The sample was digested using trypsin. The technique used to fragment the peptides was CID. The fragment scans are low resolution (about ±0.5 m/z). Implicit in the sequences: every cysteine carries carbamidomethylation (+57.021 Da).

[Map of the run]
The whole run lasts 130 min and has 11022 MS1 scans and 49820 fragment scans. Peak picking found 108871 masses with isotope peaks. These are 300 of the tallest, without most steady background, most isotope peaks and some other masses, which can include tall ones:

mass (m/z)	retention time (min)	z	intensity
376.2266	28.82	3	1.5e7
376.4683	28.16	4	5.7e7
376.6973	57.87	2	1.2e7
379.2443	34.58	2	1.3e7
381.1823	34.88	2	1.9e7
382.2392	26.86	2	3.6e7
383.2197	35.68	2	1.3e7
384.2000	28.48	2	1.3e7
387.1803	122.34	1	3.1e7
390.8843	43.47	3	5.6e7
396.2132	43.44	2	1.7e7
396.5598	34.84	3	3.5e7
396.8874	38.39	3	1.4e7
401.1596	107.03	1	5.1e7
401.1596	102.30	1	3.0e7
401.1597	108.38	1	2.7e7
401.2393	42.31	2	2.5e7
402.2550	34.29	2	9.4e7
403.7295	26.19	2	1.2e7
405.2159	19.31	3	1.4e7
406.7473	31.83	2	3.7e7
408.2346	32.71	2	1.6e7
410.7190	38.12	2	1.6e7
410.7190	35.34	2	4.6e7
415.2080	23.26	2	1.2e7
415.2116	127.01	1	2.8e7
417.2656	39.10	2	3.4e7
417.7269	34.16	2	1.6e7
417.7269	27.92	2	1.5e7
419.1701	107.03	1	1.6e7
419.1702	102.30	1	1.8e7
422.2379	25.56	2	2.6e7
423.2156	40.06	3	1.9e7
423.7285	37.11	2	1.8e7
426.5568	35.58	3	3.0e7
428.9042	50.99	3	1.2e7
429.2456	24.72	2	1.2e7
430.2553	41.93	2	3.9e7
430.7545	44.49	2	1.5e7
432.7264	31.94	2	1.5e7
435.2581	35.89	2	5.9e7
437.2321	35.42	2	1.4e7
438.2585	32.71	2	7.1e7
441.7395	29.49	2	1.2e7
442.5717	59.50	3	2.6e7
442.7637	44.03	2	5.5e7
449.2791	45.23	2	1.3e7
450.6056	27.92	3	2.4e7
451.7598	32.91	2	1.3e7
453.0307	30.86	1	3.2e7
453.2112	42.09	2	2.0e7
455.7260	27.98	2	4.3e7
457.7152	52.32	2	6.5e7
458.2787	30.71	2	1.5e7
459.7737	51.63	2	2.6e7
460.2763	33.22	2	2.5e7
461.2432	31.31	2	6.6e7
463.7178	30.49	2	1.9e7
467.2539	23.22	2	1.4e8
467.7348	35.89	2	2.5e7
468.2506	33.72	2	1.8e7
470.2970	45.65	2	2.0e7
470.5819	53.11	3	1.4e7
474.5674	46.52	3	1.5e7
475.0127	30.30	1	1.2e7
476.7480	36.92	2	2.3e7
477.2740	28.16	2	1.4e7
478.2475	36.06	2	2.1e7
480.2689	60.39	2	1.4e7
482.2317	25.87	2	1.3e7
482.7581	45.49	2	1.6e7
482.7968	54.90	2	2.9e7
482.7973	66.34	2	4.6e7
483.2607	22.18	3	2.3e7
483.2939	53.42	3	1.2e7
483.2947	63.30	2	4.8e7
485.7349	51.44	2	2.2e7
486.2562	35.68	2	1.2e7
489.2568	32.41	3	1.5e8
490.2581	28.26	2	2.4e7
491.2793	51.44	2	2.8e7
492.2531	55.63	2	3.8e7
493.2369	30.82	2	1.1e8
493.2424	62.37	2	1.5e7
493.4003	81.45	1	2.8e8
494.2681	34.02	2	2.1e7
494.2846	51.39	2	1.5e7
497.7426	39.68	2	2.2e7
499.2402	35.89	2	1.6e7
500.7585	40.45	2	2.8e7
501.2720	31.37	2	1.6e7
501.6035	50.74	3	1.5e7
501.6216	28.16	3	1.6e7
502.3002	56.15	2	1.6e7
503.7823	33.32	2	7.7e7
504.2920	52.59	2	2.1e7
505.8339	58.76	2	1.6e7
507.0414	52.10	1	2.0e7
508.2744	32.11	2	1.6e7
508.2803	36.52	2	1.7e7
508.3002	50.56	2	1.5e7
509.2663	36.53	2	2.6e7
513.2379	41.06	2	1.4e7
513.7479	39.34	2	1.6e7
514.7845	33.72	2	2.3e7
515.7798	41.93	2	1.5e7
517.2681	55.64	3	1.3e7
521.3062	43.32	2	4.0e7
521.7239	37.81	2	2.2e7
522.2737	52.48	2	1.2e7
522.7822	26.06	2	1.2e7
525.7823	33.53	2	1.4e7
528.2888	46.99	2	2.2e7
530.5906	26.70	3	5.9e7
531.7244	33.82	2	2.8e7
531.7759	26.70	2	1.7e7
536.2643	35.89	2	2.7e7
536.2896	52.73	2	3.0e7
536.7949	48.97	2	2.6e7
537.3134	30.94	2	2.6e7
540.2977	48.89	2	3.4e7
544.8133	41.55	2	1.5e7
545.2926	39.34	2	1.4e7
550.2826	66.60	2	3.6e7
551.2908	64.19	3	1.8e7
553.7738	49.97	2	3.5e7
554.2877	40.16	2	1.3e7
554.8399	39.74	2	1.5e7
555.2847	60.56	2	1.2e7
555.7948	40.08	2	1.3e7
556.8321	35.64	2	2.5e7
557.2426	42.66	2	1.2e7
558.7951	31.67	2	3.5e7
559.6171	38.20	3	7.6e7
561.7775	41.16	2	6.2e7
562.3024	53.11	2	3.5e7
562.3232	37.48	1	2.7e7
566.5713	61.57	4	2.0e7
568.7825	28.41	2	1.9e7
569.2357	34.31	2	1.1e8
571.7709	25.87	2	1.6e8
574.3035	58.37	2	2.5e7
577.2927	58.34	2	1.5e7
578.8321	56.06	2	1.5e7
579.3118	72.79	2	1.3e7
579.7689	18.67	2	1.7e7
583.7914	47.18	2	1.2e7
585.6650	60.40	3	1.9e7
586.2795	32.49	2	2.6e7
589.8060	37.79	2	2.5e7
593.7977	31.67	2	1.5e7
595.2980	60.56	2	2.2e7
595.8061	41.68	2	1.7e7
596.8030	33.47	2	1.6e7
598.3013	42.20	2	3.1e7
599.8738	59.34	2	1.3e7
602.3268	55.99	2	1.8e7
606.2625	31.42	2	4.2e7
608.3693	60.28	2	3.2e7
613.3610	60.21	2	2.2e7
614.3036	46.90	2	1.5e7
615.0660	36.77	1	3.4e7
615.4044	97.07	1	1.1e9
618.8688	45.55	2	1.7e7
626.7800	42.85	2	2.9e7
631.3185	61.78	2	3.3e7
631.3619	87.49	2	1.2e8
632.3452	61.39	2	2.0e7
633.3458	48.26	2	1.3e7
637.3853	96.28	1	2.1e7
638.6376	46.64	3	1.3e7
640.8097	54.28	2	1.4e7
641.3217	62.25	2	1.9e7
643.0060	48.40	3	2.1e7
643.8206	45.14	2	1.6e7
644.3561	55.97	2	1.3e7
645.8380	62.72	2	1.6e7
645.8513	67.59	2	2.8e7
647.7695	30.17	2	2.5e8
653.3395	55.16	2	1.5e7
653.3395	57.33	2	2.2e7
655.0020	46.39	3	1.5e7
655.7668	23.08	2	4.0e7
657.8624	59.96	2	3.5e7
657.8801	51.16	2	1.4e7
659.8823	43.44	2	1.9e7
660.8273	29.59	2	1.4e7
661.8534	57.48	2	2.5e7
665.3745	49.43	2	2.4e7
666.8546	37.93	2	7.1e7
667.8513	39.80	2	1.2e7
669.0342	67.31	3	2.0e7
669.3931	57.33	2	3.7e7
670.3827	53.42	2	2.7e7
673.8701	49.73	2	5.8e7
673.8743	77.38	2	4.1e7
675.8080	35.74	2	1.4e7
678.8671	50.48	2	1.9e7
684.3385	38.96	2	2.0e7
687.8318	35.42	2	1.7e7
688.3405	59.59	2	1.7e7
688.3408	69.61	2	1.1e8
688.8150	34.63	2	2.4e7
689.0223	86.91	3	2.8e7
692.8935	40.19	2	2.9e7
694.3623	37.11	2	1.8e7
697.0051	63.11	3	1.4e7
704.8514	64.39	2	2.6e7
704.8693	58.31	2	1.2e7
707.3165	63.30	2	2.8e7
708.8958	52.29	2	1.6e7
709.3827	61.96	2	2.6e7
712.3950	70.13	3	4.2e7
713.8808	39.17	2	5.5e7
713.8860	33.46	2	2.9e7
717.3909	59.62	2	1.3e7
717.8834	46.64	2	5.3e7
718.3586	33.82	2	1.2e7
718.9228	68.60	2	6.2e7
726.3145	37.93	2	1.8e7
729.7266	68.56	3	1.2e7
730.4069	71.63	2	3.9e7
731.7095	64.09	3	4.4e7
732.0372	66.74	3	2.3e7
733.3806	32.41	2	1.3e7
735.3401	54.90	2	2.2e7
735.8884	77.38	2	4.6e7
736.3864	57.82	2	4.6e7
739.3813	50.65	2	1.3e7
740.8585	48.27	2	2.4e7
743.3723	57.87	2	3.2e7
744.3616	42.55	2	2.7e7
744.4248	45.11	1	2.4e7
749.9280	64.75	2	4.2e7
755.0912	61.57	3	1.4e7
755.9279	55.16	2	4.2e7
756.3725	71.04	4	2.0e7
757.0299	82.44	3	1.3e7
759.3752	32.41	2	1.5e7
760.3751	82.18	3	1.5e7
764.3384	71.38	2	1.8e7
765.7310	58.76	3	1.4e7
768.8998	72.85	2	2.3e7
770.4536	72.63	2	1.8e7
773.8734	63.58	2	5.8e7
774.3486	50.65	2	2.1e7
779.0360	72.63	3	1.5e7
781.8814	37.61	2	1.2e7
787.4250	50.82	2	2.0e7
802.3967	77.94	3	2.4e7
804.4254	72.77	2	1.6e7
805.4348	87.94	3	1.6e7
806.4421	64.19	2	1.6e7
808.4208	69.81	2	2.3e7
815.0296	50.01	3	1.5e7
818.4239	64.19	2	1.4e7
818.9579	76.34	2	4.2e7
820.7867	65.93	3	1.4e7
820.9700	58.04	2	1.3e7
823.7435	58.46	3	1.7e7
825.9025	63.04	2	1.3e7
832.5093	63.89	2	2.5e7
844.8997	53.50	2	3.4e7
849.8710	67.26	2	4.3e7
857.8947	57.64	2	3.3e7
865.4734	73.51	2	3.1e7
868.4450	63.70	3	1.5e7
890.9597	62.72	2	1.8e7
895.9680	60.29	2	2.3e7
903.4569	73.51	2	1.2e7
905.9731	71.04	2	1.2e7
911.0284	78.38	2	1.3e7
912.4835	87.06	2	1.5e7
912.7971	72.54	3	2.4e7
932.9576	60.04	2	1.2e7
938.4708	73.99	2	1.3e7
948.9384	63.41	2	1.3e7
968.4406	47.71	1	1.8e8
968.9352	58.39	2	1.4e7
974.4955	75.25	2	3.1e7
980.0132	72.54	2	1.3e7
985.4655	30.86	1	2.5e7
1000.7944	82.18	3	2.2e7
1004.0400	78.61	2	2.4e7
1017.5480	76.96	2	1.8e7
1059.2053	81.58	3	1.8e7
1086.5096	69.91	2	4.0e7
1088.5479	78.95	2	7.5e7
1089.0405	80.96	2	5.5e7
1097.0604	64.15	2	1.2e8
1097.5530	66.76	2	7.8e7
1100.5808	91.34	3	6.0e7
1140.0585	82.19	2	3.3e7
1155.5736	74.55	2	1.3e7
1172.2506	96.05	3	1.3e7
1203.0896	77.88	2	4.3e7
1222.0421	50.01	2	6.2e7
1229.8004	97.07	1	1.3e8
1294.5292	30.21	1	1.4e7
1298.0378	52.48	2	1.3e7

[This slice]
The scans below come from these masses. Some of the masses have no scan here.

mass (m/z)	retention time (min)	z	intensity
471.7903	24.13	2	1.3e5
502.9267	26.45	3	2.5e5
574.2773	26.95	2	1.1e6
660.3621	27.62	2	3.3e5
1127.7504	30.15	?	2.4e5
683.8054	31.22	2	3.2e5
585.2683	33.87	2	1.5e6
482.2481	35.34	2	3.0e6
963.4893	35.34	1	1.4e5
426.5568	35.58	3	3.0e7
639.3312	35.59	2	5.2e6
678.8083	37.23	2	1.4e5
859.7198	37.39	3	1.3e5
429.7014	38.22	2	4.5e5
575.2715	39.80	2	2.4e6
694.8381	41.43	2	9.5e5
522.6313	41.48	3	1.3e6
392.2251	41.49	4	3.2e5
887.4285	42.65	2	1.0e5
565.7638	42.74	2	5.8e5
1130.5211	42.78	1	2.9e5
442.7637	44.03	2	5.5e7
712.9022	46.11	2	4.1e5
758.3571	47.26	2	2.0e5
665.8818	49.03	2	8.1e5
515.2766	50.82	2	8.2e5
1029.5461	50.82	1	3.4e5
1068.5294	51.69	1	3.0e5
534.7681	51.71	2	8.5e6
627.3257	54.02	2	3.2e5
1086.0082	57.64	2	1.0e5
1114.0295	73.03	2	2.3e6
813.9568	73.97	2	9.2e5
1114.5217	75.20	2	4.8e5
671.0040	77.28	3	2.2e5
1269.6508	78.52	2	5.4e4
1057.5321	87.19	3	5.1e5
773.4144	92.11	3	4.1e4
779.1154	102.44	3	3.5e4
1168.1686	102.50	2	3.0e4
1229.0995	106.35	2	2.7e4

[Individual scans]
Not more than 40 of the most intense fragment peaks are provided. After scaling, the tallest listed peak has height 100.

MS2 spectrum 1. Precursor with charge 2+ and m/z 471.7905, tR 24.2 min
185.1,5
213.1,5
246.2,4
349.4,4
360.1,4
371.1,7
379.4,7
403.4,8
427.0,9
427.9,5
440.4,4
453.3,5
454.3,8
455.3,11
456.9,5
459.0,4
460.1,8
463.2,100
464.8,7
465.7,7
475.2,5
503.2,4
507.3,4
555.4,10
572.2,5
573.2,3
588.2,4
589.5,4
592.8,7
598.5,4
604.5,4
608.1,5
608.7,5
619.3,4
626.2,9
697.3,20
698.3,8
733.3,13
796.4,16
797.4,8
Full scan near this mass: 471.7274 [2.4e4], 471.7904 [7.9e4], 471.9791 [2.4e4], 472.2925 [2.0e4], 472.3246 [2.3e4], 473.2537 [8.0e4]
Explained peaks:
246.2,y2 +VK
572.2,y6
555.4,b5
626.2,b6 +A
697.3,b7 +A
796.4,b8 +V
463.2,p-18(2+)
698.3,b7 M+1
797.4,b8 M+1
Rank 1: RVDALAAVK
How sure: 65%
Other candidates: none

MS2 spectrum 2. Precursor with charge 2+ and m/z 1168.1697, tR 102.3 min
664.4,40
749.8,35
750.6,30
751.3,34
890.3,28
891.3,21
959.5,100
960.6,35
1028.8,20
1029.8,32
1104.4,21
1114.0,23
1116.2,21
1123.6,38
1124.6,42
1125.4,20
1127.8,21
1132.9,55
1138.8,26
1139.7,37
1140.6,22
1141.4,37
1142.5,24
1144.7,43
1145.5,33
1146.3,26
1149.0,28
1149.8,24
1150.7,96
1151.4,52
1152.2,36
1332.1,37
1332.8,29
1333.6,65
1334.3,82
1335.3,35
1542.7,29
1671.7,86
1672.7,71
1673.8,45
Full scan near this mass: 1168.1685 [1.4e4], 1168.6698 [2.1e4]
Explained peaks:
1333.6,y12
1671.7,y16
664.4,b6
1672.7,y16 M+1
Rank 1: PLVLQLPIGAEDAFQGVVDLIK
How sure: 40%
Other candidates: none

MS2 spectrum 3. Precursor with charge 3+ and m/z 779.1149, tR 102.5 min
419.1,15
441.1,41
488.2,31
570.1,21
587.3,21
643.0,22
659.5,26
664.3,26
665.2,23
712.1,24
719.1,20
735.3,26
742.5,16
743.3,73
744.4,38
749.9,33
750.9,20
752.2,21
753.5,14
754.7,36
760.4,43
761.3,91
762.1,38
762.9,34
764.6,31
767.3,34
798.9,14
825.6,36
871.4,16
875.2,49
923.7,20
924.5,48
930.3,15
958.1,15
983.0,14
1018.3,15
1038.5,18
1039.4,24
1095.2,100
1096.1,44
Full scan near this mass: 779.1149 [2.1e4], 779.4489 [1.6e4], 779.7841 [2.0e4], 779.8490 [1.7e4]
Explained peaks:
488.2,y4
587.3,y5 +V
743.3,y7 +GV
871.4,y8 +Q
1018.3,y9 +F
664.3,b6
761.3,b7 +P
659.5,b13(2+)
825.6,b16(2+) +FQG
875.2,b17(2+) +V
924.5,b18(2+) +V
1038.5,b20(2+) +DL
1095.2,b21(2+) +I
744.4,y7 M+1
762.1,b7 M+1
Rank 1: PLVLQLPIGAEDAFQGVVDLIK
How sure: 90%
Other candidates: none

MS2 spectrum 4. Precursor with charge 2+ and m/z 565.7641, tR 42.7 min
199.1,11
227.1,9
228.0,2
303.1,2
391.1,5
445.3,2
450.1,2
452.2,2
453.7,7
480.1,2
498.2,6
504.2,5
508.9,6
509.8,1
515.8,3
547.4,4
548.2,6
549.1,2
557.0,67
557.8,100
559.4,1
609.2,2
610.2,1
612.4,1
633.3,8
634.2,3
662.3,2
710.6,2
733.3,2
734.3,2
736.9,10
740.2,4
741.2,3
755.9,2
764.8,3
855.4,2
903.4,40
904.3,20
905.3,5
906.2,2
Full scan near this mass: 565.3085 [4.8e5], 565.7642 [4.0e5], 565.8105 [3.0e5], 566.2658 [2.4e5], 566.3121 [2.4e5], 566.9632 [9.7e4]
Explained peaks:
391.1,y3 +DEK
504.2,y4 +L
633.3,y5 +E
453.7,y8(2+) +DGT
498.2,b5
740.2,b7 +EL
855.4,b8 +D
480.1,b5-18
609.2,b6-18
557.0,p-18(2+)
634.2,y5 M+1
741.2,b7 M+1
Rank 1: (-17.03)-QIDGTELDEK
How sure: 99%
Other candidates: none

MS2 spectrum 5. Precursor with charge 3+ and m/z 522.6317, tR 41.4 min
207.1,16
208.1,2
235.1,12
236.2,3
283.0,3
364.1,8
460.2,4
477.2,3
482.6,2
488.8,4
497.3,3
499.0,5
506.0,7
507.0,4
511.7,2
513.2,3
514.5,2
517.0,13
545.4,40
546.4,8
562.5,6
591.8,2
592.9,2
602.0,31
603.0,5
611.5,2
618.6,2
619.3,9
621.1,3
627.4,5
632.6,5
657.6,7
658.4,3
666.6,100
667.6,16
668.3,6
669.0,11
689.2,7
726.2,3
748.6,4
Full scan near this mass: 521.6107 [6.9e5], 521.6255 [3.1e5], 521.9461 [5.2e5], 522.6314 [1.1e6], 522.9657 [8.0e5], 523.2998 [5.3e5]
Explained peaks:
497.3,y4
545.4,y10(2+)
602.0,y11(2+) +L
666.6,y12(2+) +E
235.1,b2 +AY
364.1,b3 +E
477.2,b4 +L
207.1,a2
619.3,a6
Rank 1: AYELGLATHLPRPK
How sure: 90%
Other candidates: none

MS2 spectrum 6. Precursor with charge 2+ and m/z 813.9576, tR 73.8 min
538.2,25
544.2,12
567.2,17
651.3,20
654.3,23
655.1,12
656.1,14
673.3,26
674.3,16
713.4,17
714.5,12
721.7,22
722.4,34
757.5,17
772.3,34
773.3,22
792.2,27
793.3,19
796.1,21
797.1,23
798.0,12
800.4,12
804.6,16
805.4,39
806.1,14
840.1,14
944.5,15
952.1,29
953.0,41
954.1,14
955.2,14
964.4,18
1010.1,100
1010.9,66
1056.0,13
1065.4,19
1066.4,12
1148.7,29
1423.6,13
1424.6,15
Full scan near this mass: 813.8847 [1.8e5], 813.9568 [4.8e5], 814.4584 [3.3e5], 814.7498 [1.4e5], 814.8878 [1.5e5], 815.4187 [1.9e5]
Explained peaks:
544.2,y5
673.3,y6 +E
772.3,y7 +V
757.5,y14(2+)
805.4,p-18(2+)
773.3,y7 M+1
Rank 1: IALTDNNIVEQVLGK
How sure: 90%
Other candidates: none

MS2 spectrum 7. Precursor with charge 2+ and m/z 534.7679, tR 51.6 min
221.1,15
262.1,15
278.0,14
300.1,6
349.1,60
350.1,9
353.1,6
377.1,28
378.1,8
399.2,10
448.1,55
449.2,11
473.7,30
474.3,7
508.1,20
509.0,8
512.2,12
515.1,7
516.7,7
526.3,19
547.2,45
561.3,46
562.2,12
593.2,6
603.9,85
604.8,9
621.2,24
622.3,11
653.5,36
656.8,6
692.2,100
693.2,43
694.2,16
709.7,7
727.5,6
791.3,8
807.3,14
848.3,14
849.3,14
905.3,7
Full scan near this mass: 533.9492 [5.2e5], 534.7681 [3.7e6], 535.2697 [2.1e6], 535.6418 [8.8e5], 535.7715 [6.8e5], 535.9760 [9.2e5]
Explained peaks:
262.1,y2 +SR
448.1,y3 +W
561.3,y4 +L
692.2,y5 +M
791.3,y6 +V
848.3,y7 +G
905.3,y8 +G
221.1,b2 +YG
278.0,b3 +G
377.1,b4 +V
508.1,b5 +M
621.2,b6 +L
807.3,b7 +W
593.2,a6
378.1,b4 M+1
449.2,y3 M+1
509.0,b5 M+1
562.2,y4 M+1
622.3,b6 M+1
693.2,y5 M+1
Rank 1: YGGVMLWSR
How sure: 99%
Other candidates: none

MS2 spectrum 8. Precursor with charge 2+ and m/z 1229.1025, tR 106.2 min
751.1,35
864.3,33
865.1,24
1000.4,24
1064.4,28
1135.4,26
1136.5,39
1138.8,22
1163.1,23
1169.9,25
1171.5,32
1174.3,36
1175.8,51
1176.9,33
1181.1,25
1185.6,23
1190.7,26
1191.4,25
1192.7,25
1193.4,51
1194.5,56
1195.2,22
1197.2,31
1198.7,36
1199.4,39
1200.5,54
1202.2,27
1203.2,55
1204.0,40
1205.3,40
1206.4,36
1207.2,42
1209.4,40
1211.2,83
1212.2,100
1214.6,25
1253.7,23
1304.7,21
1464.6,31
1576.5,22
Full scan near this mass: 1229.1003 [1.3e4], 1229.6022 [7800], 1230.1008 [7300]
Explained peaks:
751.1,y7
864.3,y8 +L
1064.4,y10 +TV
1135.4,y11 +A
1209.4,b10
1191.4,b10-18
1576.5,y15 or b14-17
Rank 1: EQMIDTYLNTLATVLGSMEEAK
How sure: 60%
Other candidates: none

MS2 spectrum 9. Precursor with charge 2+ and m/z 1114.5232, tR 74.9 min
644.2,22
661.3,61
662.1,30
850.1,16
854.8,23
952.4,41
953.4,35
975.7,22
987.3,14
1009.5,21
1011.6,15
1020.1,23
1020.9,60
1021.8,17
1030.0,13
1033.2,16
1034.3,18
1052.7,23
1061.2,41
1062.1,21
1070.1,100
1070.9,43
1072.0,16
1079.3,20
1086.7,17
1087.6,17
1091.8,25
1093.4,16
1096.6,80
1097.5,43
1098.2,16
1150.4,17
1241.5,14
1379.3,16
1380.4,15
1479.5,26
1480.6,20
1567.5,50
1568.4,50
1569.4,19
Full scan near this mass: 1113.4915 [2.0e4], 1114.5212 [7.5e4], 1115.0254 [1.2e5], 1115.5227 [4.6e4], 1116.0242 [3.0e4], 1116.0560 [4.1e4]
Explained peaks:
987.3,y9
1150.4,y10 +Y
1567.5,y14
661.3,b6
1241.5,b11
644.2,b6-17
662.1,b6 M+1
1568.4,y14 M+1
Rank 1: VNYANVSTN(+0.98)NYALDEIQEVA
How sure: 45%
Other candidates: VNYANVSTNN(+0.98)YALDEIQEVA [35%]
The peaks do not settle the modification site.

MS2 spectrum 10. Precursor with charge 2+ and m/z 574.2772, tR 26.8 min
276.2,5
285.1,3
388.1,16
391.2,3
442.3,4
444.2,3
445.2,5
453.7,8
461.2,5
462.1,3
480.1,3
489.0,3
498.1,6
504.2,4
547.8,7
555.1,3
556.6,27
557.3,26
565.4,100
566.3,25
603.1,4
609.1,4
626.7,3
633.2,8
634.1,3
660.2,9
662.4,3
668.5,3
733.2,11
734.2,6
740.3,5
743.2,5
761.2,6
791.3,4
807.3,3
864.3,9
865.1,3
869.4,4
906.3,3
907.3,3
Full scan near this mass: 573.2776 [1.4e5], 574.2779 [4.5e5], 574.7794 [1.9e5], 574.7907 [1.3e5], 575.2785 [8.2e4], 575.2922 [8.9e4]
Relative to scan 4, this peptide measures about 17.03 Da heavier. Recurring here: that scan's y3, y4, y5 and y8(2+).
Explained peaks:
276.2,y2 +EK
391.2,y3 +D
504.2,y4 +L
633.2,y5 +E
791.3,y7 +GT
906.3,y8 +D
453.7,y8(2+)
498.1,b5-17
740.3,b7-17
565.4,p-18(2+)
634.1,y5 M+1
Rank 1: QIDGTELDEK
How sure: 99%
Other candidates: none

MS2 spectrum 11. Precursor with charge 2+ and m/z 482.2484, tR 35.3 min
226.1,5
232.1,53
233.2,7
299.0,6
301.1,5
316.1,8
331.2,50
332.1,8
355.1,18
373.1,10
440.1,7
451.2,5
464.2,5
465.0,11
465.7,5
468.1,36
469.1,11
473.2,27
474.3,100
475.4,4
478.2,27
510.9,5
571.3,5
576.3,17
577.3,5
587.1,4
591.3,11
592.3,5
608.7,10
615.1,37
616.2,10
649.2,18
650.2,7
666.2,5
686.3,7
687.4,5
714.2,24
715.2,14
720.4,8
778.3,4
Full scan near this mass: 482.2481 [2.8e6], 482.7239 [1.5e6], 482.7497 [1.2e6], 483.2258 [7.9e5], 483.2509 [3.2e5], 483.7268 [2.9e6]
Explained peaks:
232.1,y2 +GR
331.2,y3 +V
478.2,y4 +F
591.3,y5 +L
720.4,y6 +E
373.1,b3 +ENE
226.1,b2-18
355.1,b3-18
473.2,p-18(2+)
592.3,y5 M+1
Rank 1: ENELFVGR
How sure: 95%
Other candidates: none

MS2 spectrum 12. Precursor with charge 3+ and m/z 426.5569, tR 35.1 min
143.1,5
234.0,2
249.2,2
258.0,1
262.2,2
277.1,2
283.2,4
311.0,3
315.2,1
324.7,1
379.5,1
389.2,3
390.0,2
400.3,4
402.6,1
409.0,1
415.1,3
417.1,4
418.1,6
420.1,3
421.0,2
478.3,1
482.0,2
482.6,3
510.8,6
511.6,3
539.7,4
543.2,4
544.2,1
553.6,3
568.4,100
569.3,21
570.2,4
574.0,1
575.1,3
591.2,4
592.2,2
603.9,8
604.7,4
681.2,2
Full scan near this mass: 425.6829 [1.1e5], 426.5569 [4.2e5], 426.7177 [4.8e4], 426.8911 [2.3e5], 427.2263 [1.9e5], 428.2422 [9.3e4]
Explained peaks:
591.2,y5
510.8,y9(2+)
568.4,y10(2+) +D
603.9,y11(2+) +A
143.1,b2 +AA
592.2,y5 M+1
Rank 1: AADGKPFVDVMK
How sure: 99%
Other candidates: none

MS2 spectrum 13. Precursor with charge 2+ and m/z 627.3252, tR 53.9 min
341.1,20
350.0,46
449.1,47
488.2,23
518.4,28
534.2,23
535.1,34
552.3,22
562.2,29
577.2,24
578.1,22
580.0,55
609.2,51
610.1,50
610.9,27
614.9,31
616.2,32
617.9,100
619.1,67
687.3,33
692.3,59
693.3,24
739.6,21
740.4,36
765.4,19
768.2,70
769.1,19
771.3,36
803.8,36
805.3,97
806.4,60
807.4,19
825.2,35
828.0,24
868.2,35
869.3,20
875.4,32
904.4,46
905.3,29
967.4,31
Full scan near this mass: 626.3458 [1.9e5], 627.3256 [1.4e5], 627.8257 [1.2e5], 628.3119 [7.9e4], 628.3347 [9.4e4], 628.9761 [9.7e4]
Explained peaks:
577.2,y5
692.3,y6 +D
805.3,y7 +I
904.4,y8 +V
350.0,b3 +YGE
449.1,b4 +V
562.2,b5 +I
693.3,y6 M+1
806.4,y7 M+1
905.3,y8 M+1
Rank 1: YGEVIDSVIMK
How sure: 90%
Other candidates: none

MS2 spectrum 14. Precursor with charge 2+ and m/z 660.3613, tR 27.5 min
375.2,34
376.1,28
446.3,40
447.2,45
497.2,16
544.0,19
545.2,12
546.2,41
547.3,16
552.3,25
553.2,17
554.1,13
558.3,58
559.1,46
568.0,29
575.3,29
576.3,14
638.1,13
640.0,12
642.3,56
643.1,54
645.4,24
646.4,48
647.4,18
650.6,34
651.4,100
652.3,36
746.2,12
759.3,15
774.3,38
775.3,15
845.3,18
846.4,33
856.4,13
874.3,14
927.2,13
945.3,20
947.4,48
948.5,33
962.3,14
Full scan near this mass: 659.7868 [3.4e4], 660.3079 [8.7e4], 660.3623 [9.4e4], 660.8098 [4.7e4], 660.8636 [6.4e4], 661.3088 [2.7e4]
Explained peaks:
447.2,y5
546.2,y6 +V
645.4,y7 +V
759.3,y8 +N
846.4,y9 +S
947.4,y10 +T
774.3,b8
856.4,b9-17
651.4,p-18(2+)
547.3,y6 M+1
775.3,b8 M+1
948.5,y10 M+1
Rank 1: VSSVTSNVVAGTAK
How sure: 99%
Other candidates: none

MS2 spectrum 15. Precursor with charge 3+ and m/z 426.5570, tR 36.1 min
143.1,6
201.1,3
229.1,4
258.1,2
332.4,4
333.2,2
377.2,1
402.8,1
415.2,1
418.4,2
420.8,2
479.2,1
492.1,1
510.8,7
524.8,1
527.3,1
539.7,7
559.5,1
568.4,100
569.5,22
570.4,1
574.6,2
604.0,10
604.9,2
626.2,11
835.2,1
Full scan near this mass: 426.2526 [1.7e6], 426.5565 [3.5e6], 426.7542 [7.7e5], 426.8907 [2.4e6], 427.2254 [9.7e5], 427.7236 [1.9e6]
Same precursor as scan 12. Shared peaks include scan 12's b2, y9(2+), y10(2+) and y11(2+).
Explained peaks:
377.2,y3 +VMK
510.8,y9(2+)
568.4,y10(2+) +D
604.0,y11(2+) +A
143.1,b2 +AA
258.1,b3 +D
420.8,p-18(3+)
Rank 1: AADGKPFVDVMK
How sure: 99%
Other candidates: none

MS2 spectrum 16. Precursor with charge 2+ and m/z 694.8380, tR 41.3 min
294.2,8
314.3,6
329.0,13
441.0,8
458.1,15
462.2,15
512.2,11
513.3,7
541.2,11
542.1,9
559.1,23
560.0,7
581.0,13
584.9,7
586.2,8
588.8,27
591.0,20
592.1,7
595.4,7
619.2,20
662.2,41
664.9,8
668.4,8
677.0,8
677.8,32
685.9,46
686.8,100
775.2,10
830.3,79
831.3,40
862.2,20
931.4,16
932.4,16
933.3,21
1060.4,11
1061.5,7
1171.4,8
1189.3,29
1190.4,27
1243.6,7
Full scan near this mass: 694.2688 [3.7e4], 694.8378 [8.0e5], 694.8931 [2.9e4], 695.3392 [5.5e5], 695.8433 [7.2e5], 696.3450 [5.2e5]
Explained peaks:
294.2,y2 +FK
619.2,y5 +PDL
830.3,y7 +PN
931.4,y8 +T
1060.4,y9 +E
595.4,y10(2+) +E
329.0,b3 +AQE
458.1,b4 +E
559.1,b5 +T
1171.4,y10-18
586.2,y10-18(2+)
441.0,b4-17
541.2,b5-18
685.9,p-18(2+)
686.8,p-17(2+)
560.0,b5 M+1
831.3,y7 M+1
1061.5,y9 M+1
Rank 1: AQEETPNPDLFK
How sure: 99%
Other candidates: none

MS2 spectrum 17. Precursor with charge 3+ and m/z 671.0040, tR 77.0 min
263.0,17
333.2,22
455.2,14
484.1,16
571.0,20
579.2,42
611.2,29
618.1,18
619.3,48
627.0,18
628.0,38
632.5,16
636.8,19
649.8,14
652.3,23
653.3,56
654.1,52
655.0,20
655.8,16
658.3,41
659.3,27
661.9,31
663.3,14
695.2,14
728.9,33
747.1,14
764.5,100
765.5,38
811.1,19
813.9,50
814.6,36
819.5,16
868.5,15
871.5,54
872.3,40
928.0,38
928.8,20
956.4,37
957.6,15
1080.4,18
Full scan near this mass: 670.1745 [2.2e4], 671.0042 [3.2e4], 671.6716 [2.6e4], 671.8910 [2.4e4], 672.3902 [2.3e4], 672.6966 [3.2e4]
Explained peaks:
333.2,y2 +WK
728.9,y12(2+)
764.5,y13(2+) +A
813.9,y14(2+) +V
871.5,y15(2+) +D
928.0,y16(2+) +L
619.3,y16(3+)
956.4,y17(2+) +G
484.1,b5
Rank 1: VGLDVAEAQHLMEGLDWK
How sure: 99%
Other candidates: none

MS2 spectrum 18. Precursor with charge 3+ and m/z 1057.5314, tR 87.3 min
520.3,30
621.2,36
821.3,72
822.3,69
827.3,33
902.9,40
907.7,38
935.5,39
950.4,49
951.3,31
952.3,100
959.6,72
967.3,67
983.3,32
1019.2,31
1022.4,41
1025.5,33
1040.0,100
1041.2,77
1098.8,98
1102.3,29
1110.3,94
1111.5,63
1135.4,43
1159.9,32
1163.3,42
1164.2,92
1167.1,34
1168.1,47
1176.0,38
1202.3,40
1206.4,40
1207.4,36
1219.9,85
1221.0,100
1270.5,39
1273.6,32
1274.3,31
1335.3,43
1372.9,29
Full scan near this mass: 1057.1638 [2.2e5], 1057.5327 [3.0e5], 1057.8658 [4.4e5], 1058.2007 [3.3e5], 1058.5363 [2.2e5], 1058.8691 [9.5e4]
Explained peaks:
520.3,y4
621.2,y5 +T
821.3,y7 +SL
950.4,y8 +E
1135.4,y10 +NA
1206.4,y11 +A
902.9,y16(2+)
959.6,y17(2+) +N
1202.3,y22(2+)
1372.9,y25(2+) +NNL
983.3,b18(2+)
1176.0,b22(2+)
1102.3,b21-18(2+) or b21-17(2+)
951.3,y8 M+1
1207.4,y11 M+1
Rank 1: DVVLNNLALSDVNLQDQIANAESLTSEER
How sure: 90%
Other candidates: none

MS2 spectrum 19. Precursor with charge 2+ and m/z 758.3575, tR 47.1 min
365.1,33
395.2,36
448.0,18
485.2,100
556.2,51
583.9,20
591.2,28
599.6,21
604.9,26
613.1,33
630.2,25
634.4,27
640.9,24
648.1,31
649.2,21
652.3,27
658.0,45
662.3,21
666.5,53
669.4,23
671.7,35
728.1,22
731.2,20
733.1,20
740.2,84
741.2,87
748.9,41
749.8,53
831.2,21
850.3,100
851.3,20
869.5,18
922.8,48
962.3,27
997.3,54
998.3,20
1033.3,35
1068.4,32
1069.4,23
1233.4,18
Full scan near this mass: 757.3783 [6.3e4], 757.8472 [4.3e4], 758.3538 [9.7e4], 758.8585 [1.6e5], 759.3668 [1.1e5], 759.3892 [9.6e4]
Explained peaks:
591.2,y5
662.3,y6 +A
850.3,y8 +ST
997.3,y9 +F
1068.4,y10 +A
658.0,y12(2+) +FV
448.0,b5
748.9,p-18(2+)
851.3,y8 M+1
998.3,y9 M+1
1069.4,y10 M+1
Rank 1: GSGFVAFSTAEEASR
How sure: 99%
Other candidates: none

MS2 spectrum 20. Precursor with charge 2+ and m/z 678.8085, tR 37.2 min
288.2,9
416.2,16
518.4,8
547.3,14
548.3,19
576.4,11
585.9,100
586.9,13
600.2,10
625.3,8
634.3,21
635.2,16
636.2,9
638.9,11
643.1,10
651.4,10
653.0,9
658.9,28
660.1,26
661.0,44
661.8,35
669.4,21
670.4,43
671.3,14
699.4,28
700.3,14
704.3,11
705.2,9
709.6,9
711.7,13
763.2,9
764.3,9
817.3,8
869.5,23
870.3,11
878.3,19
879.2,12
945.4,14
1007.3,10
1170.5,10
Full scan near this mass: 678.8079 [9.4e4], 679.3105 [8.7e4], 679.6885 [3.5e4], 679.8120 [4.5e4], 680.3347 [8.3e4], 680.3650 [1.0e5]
Explained peaks:
288.2,y2 +IR
416.2,y3 +Q
547.3,y4 +M
634.3,y5 +S
763.2,y6 +E
878.3,y7 +D
1007.3,y8 +E
1170.5,y9 +Y
585.9,y9(2+)
879.2,y7 M+1
Rank 1: SVYEDESMQIR
How sure: 99%
Other candidates: none

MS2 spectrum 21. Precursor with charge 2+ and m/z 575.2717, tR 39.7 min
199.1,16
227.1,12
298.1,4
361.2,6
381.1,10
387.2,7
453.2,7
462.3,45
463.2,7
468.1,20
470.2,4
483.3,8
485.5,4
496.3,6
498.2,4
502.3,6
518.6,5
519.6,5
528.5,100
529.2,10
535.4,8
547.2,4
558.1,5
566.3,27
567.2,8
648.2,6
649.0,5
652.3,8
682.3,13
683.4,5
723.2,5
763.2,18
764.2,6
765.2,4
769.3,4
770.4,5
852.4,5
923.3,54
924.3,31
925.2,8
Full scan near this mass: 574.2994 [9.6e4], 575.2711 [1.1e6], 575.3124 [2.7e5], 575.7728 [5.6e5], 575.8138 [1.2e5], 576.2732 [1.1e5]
Explained peaks:
361.2,y2 +WR
547.2,y4 +DA
648.2,y5 +T
763.2,y6 +D
923.3,y7 +C
462.3,y7(2+)
518.6,y8(2+) +I
227.1,b2 +LI
387.2,b3 +C
502.3,b4 +D
529.2,y4-18
199.1,a2
566.3,p-18(2+)
764.2,y6 M+1
924.3,y7 M+1
Rank 1: LICDTDAWR
How sure: 99%
Other candidates: none

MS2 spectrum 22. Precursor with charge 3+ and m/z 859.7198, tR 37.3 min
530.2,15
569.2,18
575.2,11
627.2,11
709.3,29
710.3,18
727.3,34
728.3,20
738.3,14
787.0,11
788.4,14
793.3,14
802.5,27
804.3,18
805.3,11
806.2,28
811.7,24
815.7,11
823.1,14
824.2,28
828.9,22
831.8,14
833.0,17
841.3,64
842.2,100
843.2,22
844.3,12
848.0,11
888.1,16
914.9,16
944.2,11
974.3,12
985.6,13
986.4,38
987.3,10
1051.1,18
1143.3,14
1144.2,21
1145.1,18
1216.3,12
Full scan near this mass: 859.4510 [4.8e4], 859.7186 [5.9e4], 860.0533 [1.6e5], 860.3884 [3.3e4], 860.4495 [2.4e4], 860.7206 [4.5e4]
Explained peaks:
575.2,y6
804.3,y8 +ND
974.3,y10 +LG
828.9,y17(2+)
986.4,y21(2+)
738.3,b16(2+)
802.5,b17(2+) +Q
1216.3,b26(2+)
793.3,b17-18(2+)
805.3,y8 M+1
Rank 1: SGFGEEGSGLSHGGSEQLGNDATNAAK
How sure: 90%
Other candidates: none

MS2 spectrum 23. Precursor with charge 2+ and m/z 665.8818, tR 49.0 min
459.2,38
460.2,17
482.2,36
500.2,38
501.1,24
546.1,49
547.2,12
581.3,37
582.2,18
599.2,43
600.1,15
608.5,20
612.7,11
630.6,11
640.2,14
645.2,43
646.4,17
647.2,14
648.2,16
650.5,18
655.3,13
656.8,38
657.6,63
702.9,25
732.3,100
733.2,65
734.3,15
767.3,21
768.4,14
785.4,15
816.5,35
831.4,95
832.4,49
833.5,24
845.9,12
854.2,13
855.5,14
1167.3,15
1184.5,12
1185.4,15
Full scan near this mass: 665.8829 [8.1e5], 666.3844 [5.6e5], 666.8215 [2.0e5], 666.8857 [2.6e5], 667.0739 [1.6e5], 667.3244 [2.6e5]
Explained peaks:
459.2,y4
546.1,y5 +S
645.2,y6 +V
732.3,y7 +S
831.4,y8 +V
500.2,b5
599.2,b6 +V
785.4,b8 +SV
1184.5,b12
482.2,b5-18
767.3,b8-18
656.8,p-18(2+)
657.6,p-17(2+)
547.2,y5 M+1
600.1,b6 M+1
646.4,y6 M+1
832.4,y8 M+1
Rank 1: VGETLVSVSNVVK
How sure: 99%
Other candidates: none

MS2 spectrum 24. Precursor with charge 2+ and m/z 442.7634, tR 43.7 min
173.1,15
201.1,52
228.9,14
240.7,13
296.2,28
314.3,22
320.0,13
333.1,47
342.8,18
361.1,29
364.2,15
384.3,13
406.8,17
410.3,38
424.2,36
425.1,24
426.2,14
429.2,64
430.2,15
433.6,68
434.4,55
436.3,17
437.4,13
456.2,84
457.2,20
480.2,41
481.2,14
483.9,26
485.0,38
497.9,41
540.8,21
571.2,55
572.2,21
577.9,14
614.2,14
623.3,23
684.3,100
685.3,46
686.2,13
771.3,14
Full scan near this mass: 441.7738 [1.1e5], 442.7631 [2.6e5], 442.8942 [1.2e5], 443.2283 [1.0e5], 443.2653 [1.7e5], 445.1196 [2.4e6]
Explained peaks: none
Rank 1: no peptide assigned

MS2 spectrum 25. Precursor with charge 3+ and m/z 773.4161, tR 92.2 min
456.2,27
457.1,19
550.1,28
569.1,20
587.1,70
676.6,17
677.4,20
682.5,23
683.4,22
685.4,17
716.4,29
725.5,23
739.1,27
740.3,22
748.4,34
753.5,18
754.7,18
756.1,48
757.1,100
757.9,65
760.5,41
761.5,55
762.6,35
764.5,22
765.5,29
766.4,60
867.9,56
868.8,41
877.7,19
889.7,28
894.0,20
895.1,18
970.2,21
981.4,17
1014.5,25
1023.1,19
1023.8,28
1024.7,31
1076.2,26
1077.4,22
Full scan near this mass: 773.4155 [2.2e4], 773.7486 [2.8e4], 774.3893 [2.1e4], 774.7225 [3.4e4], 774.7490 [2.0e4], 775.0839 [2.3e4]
Explained peaks: none
Rank 1: unassigned

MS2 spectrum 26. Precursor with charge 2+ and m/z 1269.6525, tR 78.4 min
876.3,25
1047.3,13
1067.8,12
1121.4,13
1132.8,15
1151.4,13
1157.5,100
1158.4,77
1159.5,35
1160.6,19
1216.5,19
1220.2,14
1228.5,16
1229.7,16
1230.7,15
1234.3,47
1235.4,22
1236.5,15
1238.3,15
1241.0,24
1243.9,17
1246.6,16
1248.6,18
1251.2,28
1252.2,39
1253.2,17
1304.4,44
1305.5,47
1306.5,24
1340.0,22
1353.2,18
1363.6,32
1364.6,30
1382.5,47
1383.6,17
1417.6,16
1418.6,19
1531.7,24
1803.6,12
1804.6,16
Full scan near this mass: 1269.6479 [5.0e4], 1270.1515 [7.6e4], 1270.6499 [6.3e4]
Explained peaks:
876.3,y8
1157.5,y11 +PAI
1304.4,y12 +F
1417.6,y13 +L
1121.4,b10
1234.3,b11 +L
1216.5,b11-18
1363.6,b12-18
1531.7,b14-18
1158.4,y11 M+1
1235.4,b11 M+1
1364.6,b12-18 M+1
Rank 1: LYQMQESGALLFPAINVNDSVTK
How sure: 60%
Other candidates: none

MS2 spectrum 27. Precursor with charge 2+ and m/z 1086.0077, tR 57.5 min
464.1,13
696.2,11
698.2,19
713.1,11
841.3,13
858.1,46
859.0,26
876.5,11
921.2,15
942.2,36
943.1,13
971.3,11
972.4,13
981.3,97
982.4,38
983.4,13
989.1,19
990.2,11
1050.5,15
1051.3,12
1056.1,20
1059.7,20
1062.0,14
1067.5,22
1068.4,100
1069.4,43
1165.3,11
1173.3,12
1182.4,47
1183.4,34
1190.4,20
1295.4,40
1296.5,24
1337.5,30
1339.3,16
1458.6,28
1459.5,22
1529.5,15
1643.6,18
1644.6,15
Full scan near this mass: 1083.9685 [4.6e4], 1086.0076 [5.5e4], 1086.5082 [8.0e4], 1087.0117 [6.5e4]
Explained peaks:
464.1,y4
698.2,y6 +YA
981.3,y9 +PGE
1068.4,y10 +S
1182.4,y11 +N
1295.4,y12 +L
1458.6,y13 +Y
1529.5,y14 +A
1643.6,y15 +N
713.1,b7
876.5,b8 +Y
1190.4,b11 +LNS
1165.3,y11-17
696.2,b7-17
971.3,b9-18
972.4,b9-17
1173.3,b11-17
982.4,y9 M+1
1069.4,y10 M+1
1183.4,y11 M+1
1296.5,y12 M+1
1459.5,y13 M+1
1644.6,y15 M+1
Rank 1: TPTEVNAYLNSPGEYASAMR
How sure: 90%
Other candidates: none

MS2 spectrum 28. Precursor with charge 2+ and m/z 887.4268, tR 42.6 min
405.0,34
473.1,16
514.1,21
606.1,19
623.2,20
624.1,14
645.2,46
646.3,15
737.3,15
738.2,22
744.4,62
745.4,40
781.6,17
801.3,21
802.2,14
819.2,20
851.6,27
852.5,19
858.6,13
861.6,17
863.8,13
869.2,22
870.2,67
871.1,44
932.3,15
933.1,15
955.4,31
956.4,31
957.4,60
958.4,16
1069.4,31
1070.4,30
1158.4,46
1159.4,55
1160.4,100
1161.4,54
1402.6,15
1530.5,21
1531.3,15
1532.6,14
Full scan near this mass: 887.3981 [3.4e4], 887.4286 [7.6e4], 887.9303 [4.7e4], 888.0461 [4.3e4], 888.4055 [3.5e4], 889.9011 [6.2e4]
Explained peaks:
955.4,y9
1069.4,y10 +N
606.1,b5
819.2,b7 +VN
1530.5,b14
801.3,b7-18
1531.3,b14 M+1
Rank 1: VNMTCVNPETGVVEPK
How sure: 90%
Other candidates: none

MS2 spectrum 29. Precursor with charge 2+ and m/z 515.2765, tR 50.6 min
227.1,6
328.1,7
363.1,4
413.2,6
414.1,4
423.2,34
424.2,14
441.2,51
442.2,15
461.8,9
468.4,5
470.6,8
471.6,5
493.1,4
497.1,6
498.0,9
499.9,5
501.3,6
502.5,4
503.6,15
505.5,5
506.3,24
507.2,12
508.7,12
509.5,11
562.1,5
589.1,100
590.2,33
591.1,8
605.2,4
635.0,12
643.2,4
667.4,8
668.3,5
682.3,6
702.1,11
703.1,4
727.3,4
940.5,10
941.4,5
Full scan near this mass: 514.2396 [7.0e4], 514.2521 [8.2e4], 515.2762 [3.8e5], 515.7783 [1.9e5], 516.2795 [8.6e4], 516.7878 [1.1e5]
Explained peaks:
363.1,y4
589.1,y6 +PE
702.1,y7 +L
227.1,b2 +LI
328.1,b3 +T
441.2,b4 +L
667.4,b6 +PE
940.5,b9 +GSE
423.2,b4-18
413.2,a4
506.3,p-18(2+)
442.2,b4 M+1
590.2,y6 M+1
703.1,y7 M+1
941.4,b9 M+1
Rank 1: LITLPEGSEA
How sure: 99%
Other candidates: none

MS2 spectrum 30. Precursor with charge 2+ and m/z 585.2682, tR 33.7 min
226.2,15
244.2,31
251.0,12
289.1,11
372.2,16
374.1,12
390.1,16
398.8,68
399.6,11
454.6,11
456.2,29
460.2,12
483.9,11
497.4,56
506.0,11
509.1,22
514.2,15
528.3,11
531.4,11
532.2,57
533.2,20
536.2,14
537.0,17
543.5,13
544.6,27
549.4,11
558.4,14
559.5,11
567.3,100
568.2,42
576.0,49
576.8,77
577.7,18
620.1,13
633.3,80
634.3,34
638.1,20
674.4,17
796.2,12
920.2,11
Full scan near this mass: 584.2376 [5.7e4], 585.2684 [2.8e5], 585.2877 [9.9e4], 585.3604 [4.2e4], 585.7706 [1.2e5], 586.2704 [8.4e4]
Explained peaks:
244.2,y2 +PK
372.2,y3 +K
532.2,y4 +C
633.3,y5 +T
796.2,y6 +Y
398.8,y6(2+)
456.2,y7(2+) +D
374.1,b3 +(-17.03)-QFD
537.0,b4 +Y
638.1,b5 +T
620.1,b5-18
509.1,a4
576.0,p-18(2+)
533.2,y4 M+1
634.3,y5 M+1
Rank 1: (-17.03)-QFDYTCKPK
How sure: 99%
Other candidates: none

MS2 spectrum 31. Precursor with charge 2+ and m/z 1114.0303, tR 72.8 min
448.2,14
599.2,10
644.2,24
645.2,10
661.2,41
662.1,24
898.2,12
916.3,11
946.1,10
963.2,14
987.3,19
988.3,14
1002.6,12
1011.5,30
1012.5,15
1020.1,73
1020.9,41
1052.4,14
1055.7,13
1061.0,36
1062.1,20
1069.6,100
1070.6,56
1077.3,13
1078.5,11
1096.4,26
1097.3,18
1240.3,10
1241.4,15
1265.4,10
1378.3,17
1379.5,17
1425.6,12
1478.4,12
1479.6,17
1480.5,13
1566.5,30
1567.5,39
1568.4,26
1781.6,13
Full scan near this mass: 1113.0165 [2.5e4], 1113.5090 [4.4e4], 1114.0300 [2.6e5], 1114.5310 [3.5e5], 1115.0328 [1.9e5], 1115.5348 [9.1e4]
Explained peaks:
916.3,y8
987.3,y9 +A
1378.3,y12 +NNY
1479.6,y13 +T
1566.5,y14 +S
448.2,b4
661.2,b6 +NV
963.2,b9 +STN
1077.3,b10 +N
1240.3,b11 +Y
1781.6,b16
898.2,y8-18
644.2,b6-17
946.1,b9-17
645.2,b6-17 M+1
988.3,y9 M+1
1078.5,b10 M+1
1379.5,y12 M+1
1480.5,y13 M+1
Rank 1: VNYANVSTNNYALDEIQEVA
How sure: 90%
Other candidates: none

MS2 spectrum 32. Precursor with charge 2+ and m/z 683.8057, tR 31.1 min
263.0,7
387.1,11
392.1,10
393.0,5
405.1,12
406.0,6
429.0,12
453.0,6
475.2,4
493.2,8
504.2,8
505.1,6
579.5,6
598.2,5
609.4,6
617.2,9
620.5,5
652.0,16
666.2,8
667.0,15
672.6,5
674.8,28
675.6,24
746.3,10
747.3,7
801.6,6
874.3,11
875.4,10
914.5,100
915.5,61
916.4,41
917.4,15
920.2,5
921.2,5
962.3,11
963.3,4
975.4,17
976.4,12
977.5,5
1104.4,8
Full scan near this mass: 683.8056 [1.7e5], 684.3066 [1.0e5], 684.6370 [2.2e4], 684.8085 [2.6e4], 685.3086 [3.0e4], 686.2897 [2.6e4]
Explained peaks:
405.1,y3 +EEK
504.2,y4 +V
617.2,y5 +L
746.3,y6 +E
874.3,y8 +GA
975.4,y9 +T
1104.4,y10 +E
263.0,b2 +M(+15.99)D
392.1,b3 +E
493.2,b4 +T
962.3,b9
387.1,y3-18
674.8,p-18(2+)
963.3,b9 M+1
976.4,y9 M+1
Rank 1: M(+15.99)DETGAELVEEK
How sure: 99%
Other candidates: none

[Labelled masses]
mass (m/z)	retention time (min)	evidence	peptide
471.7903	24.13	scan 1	RVDALAAVK (uncertain)
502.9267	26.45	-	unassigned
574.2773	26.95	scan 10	QIDGTELDEK
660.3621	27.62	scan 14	VSSVTSNVVAGTAK
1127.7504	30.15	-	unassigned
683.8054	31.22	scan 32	M(+15.99)DETGAELVEEK
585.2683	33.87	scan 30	(-17.03)-QFDYTCKPK
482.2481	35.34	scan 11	ENELFVGR
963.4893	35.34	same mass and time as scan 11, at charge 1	ENELFVGR
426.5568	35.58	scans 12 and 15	AADGKPFVDVMK
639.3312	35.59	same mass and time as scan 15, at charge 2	AADGKPFVDVMK
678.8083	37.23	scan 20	SVYEDESMQIR
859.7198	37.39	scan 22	SGFGEEGSGLSHGGSEQLGNDATNAAK
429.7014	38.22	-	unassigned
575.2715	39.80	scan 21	LICDTDAWR
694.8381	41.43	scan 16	AQEETPNPDLFK
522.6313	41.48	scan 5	AYELGLATHLPRPK
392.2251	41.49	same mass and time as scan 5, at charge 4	AYELGLATHLPRPK
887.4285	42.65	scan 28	VNMTCVNPETGVVEPK
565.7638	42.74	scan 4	(-17.03)-QIDGTELDEK
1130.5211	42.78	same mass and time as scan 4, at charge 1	(-17.03)-QIDGTELDEK
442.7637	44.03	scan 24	unassigned
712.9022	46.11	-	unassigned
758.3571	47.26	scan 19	GSGFVAFSTAEEASR
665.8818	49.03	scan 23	VGETLVSVSNVVK
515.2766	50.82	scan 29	LITLPEGSEA
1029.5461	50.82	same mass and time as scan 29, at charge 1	LITLPEGSEA
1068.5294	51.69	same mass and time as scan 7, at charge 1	YGGVMLWSR
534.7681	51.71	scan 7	YGGVMLWSR
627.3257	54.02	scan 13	YGEVIDSVIMK
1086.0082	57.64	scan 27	TPTEVNAYLNSPGEYASAMR
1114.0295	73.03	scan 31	VNYANVSTNNYALDEIQEVA
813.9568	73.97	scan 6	IALTDNNIVEQVLGK
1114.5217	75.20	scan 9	VNYANVSTN(+0.98)NYALDEIQEVA (only a guess)
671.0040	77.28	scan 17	VGLDVAEAQHLMEGLDWK
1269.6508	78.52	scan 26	LYQMQESGALLFPAINVNDSVTK (uncertain)
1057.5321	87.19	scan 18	DVVLNNLALSDVNLQDQIANAESLTSEER
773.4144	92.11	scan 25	unassigned
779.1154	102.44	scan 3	PLVLQLPIGAEDAFQGVVDLIK
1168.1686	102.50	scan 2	PLVLQLPIGAEDAFQGVVDLIK (only a guess)
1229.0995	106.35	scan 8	EQMIDTYLNTLATVLGSMEEAK (uncertain)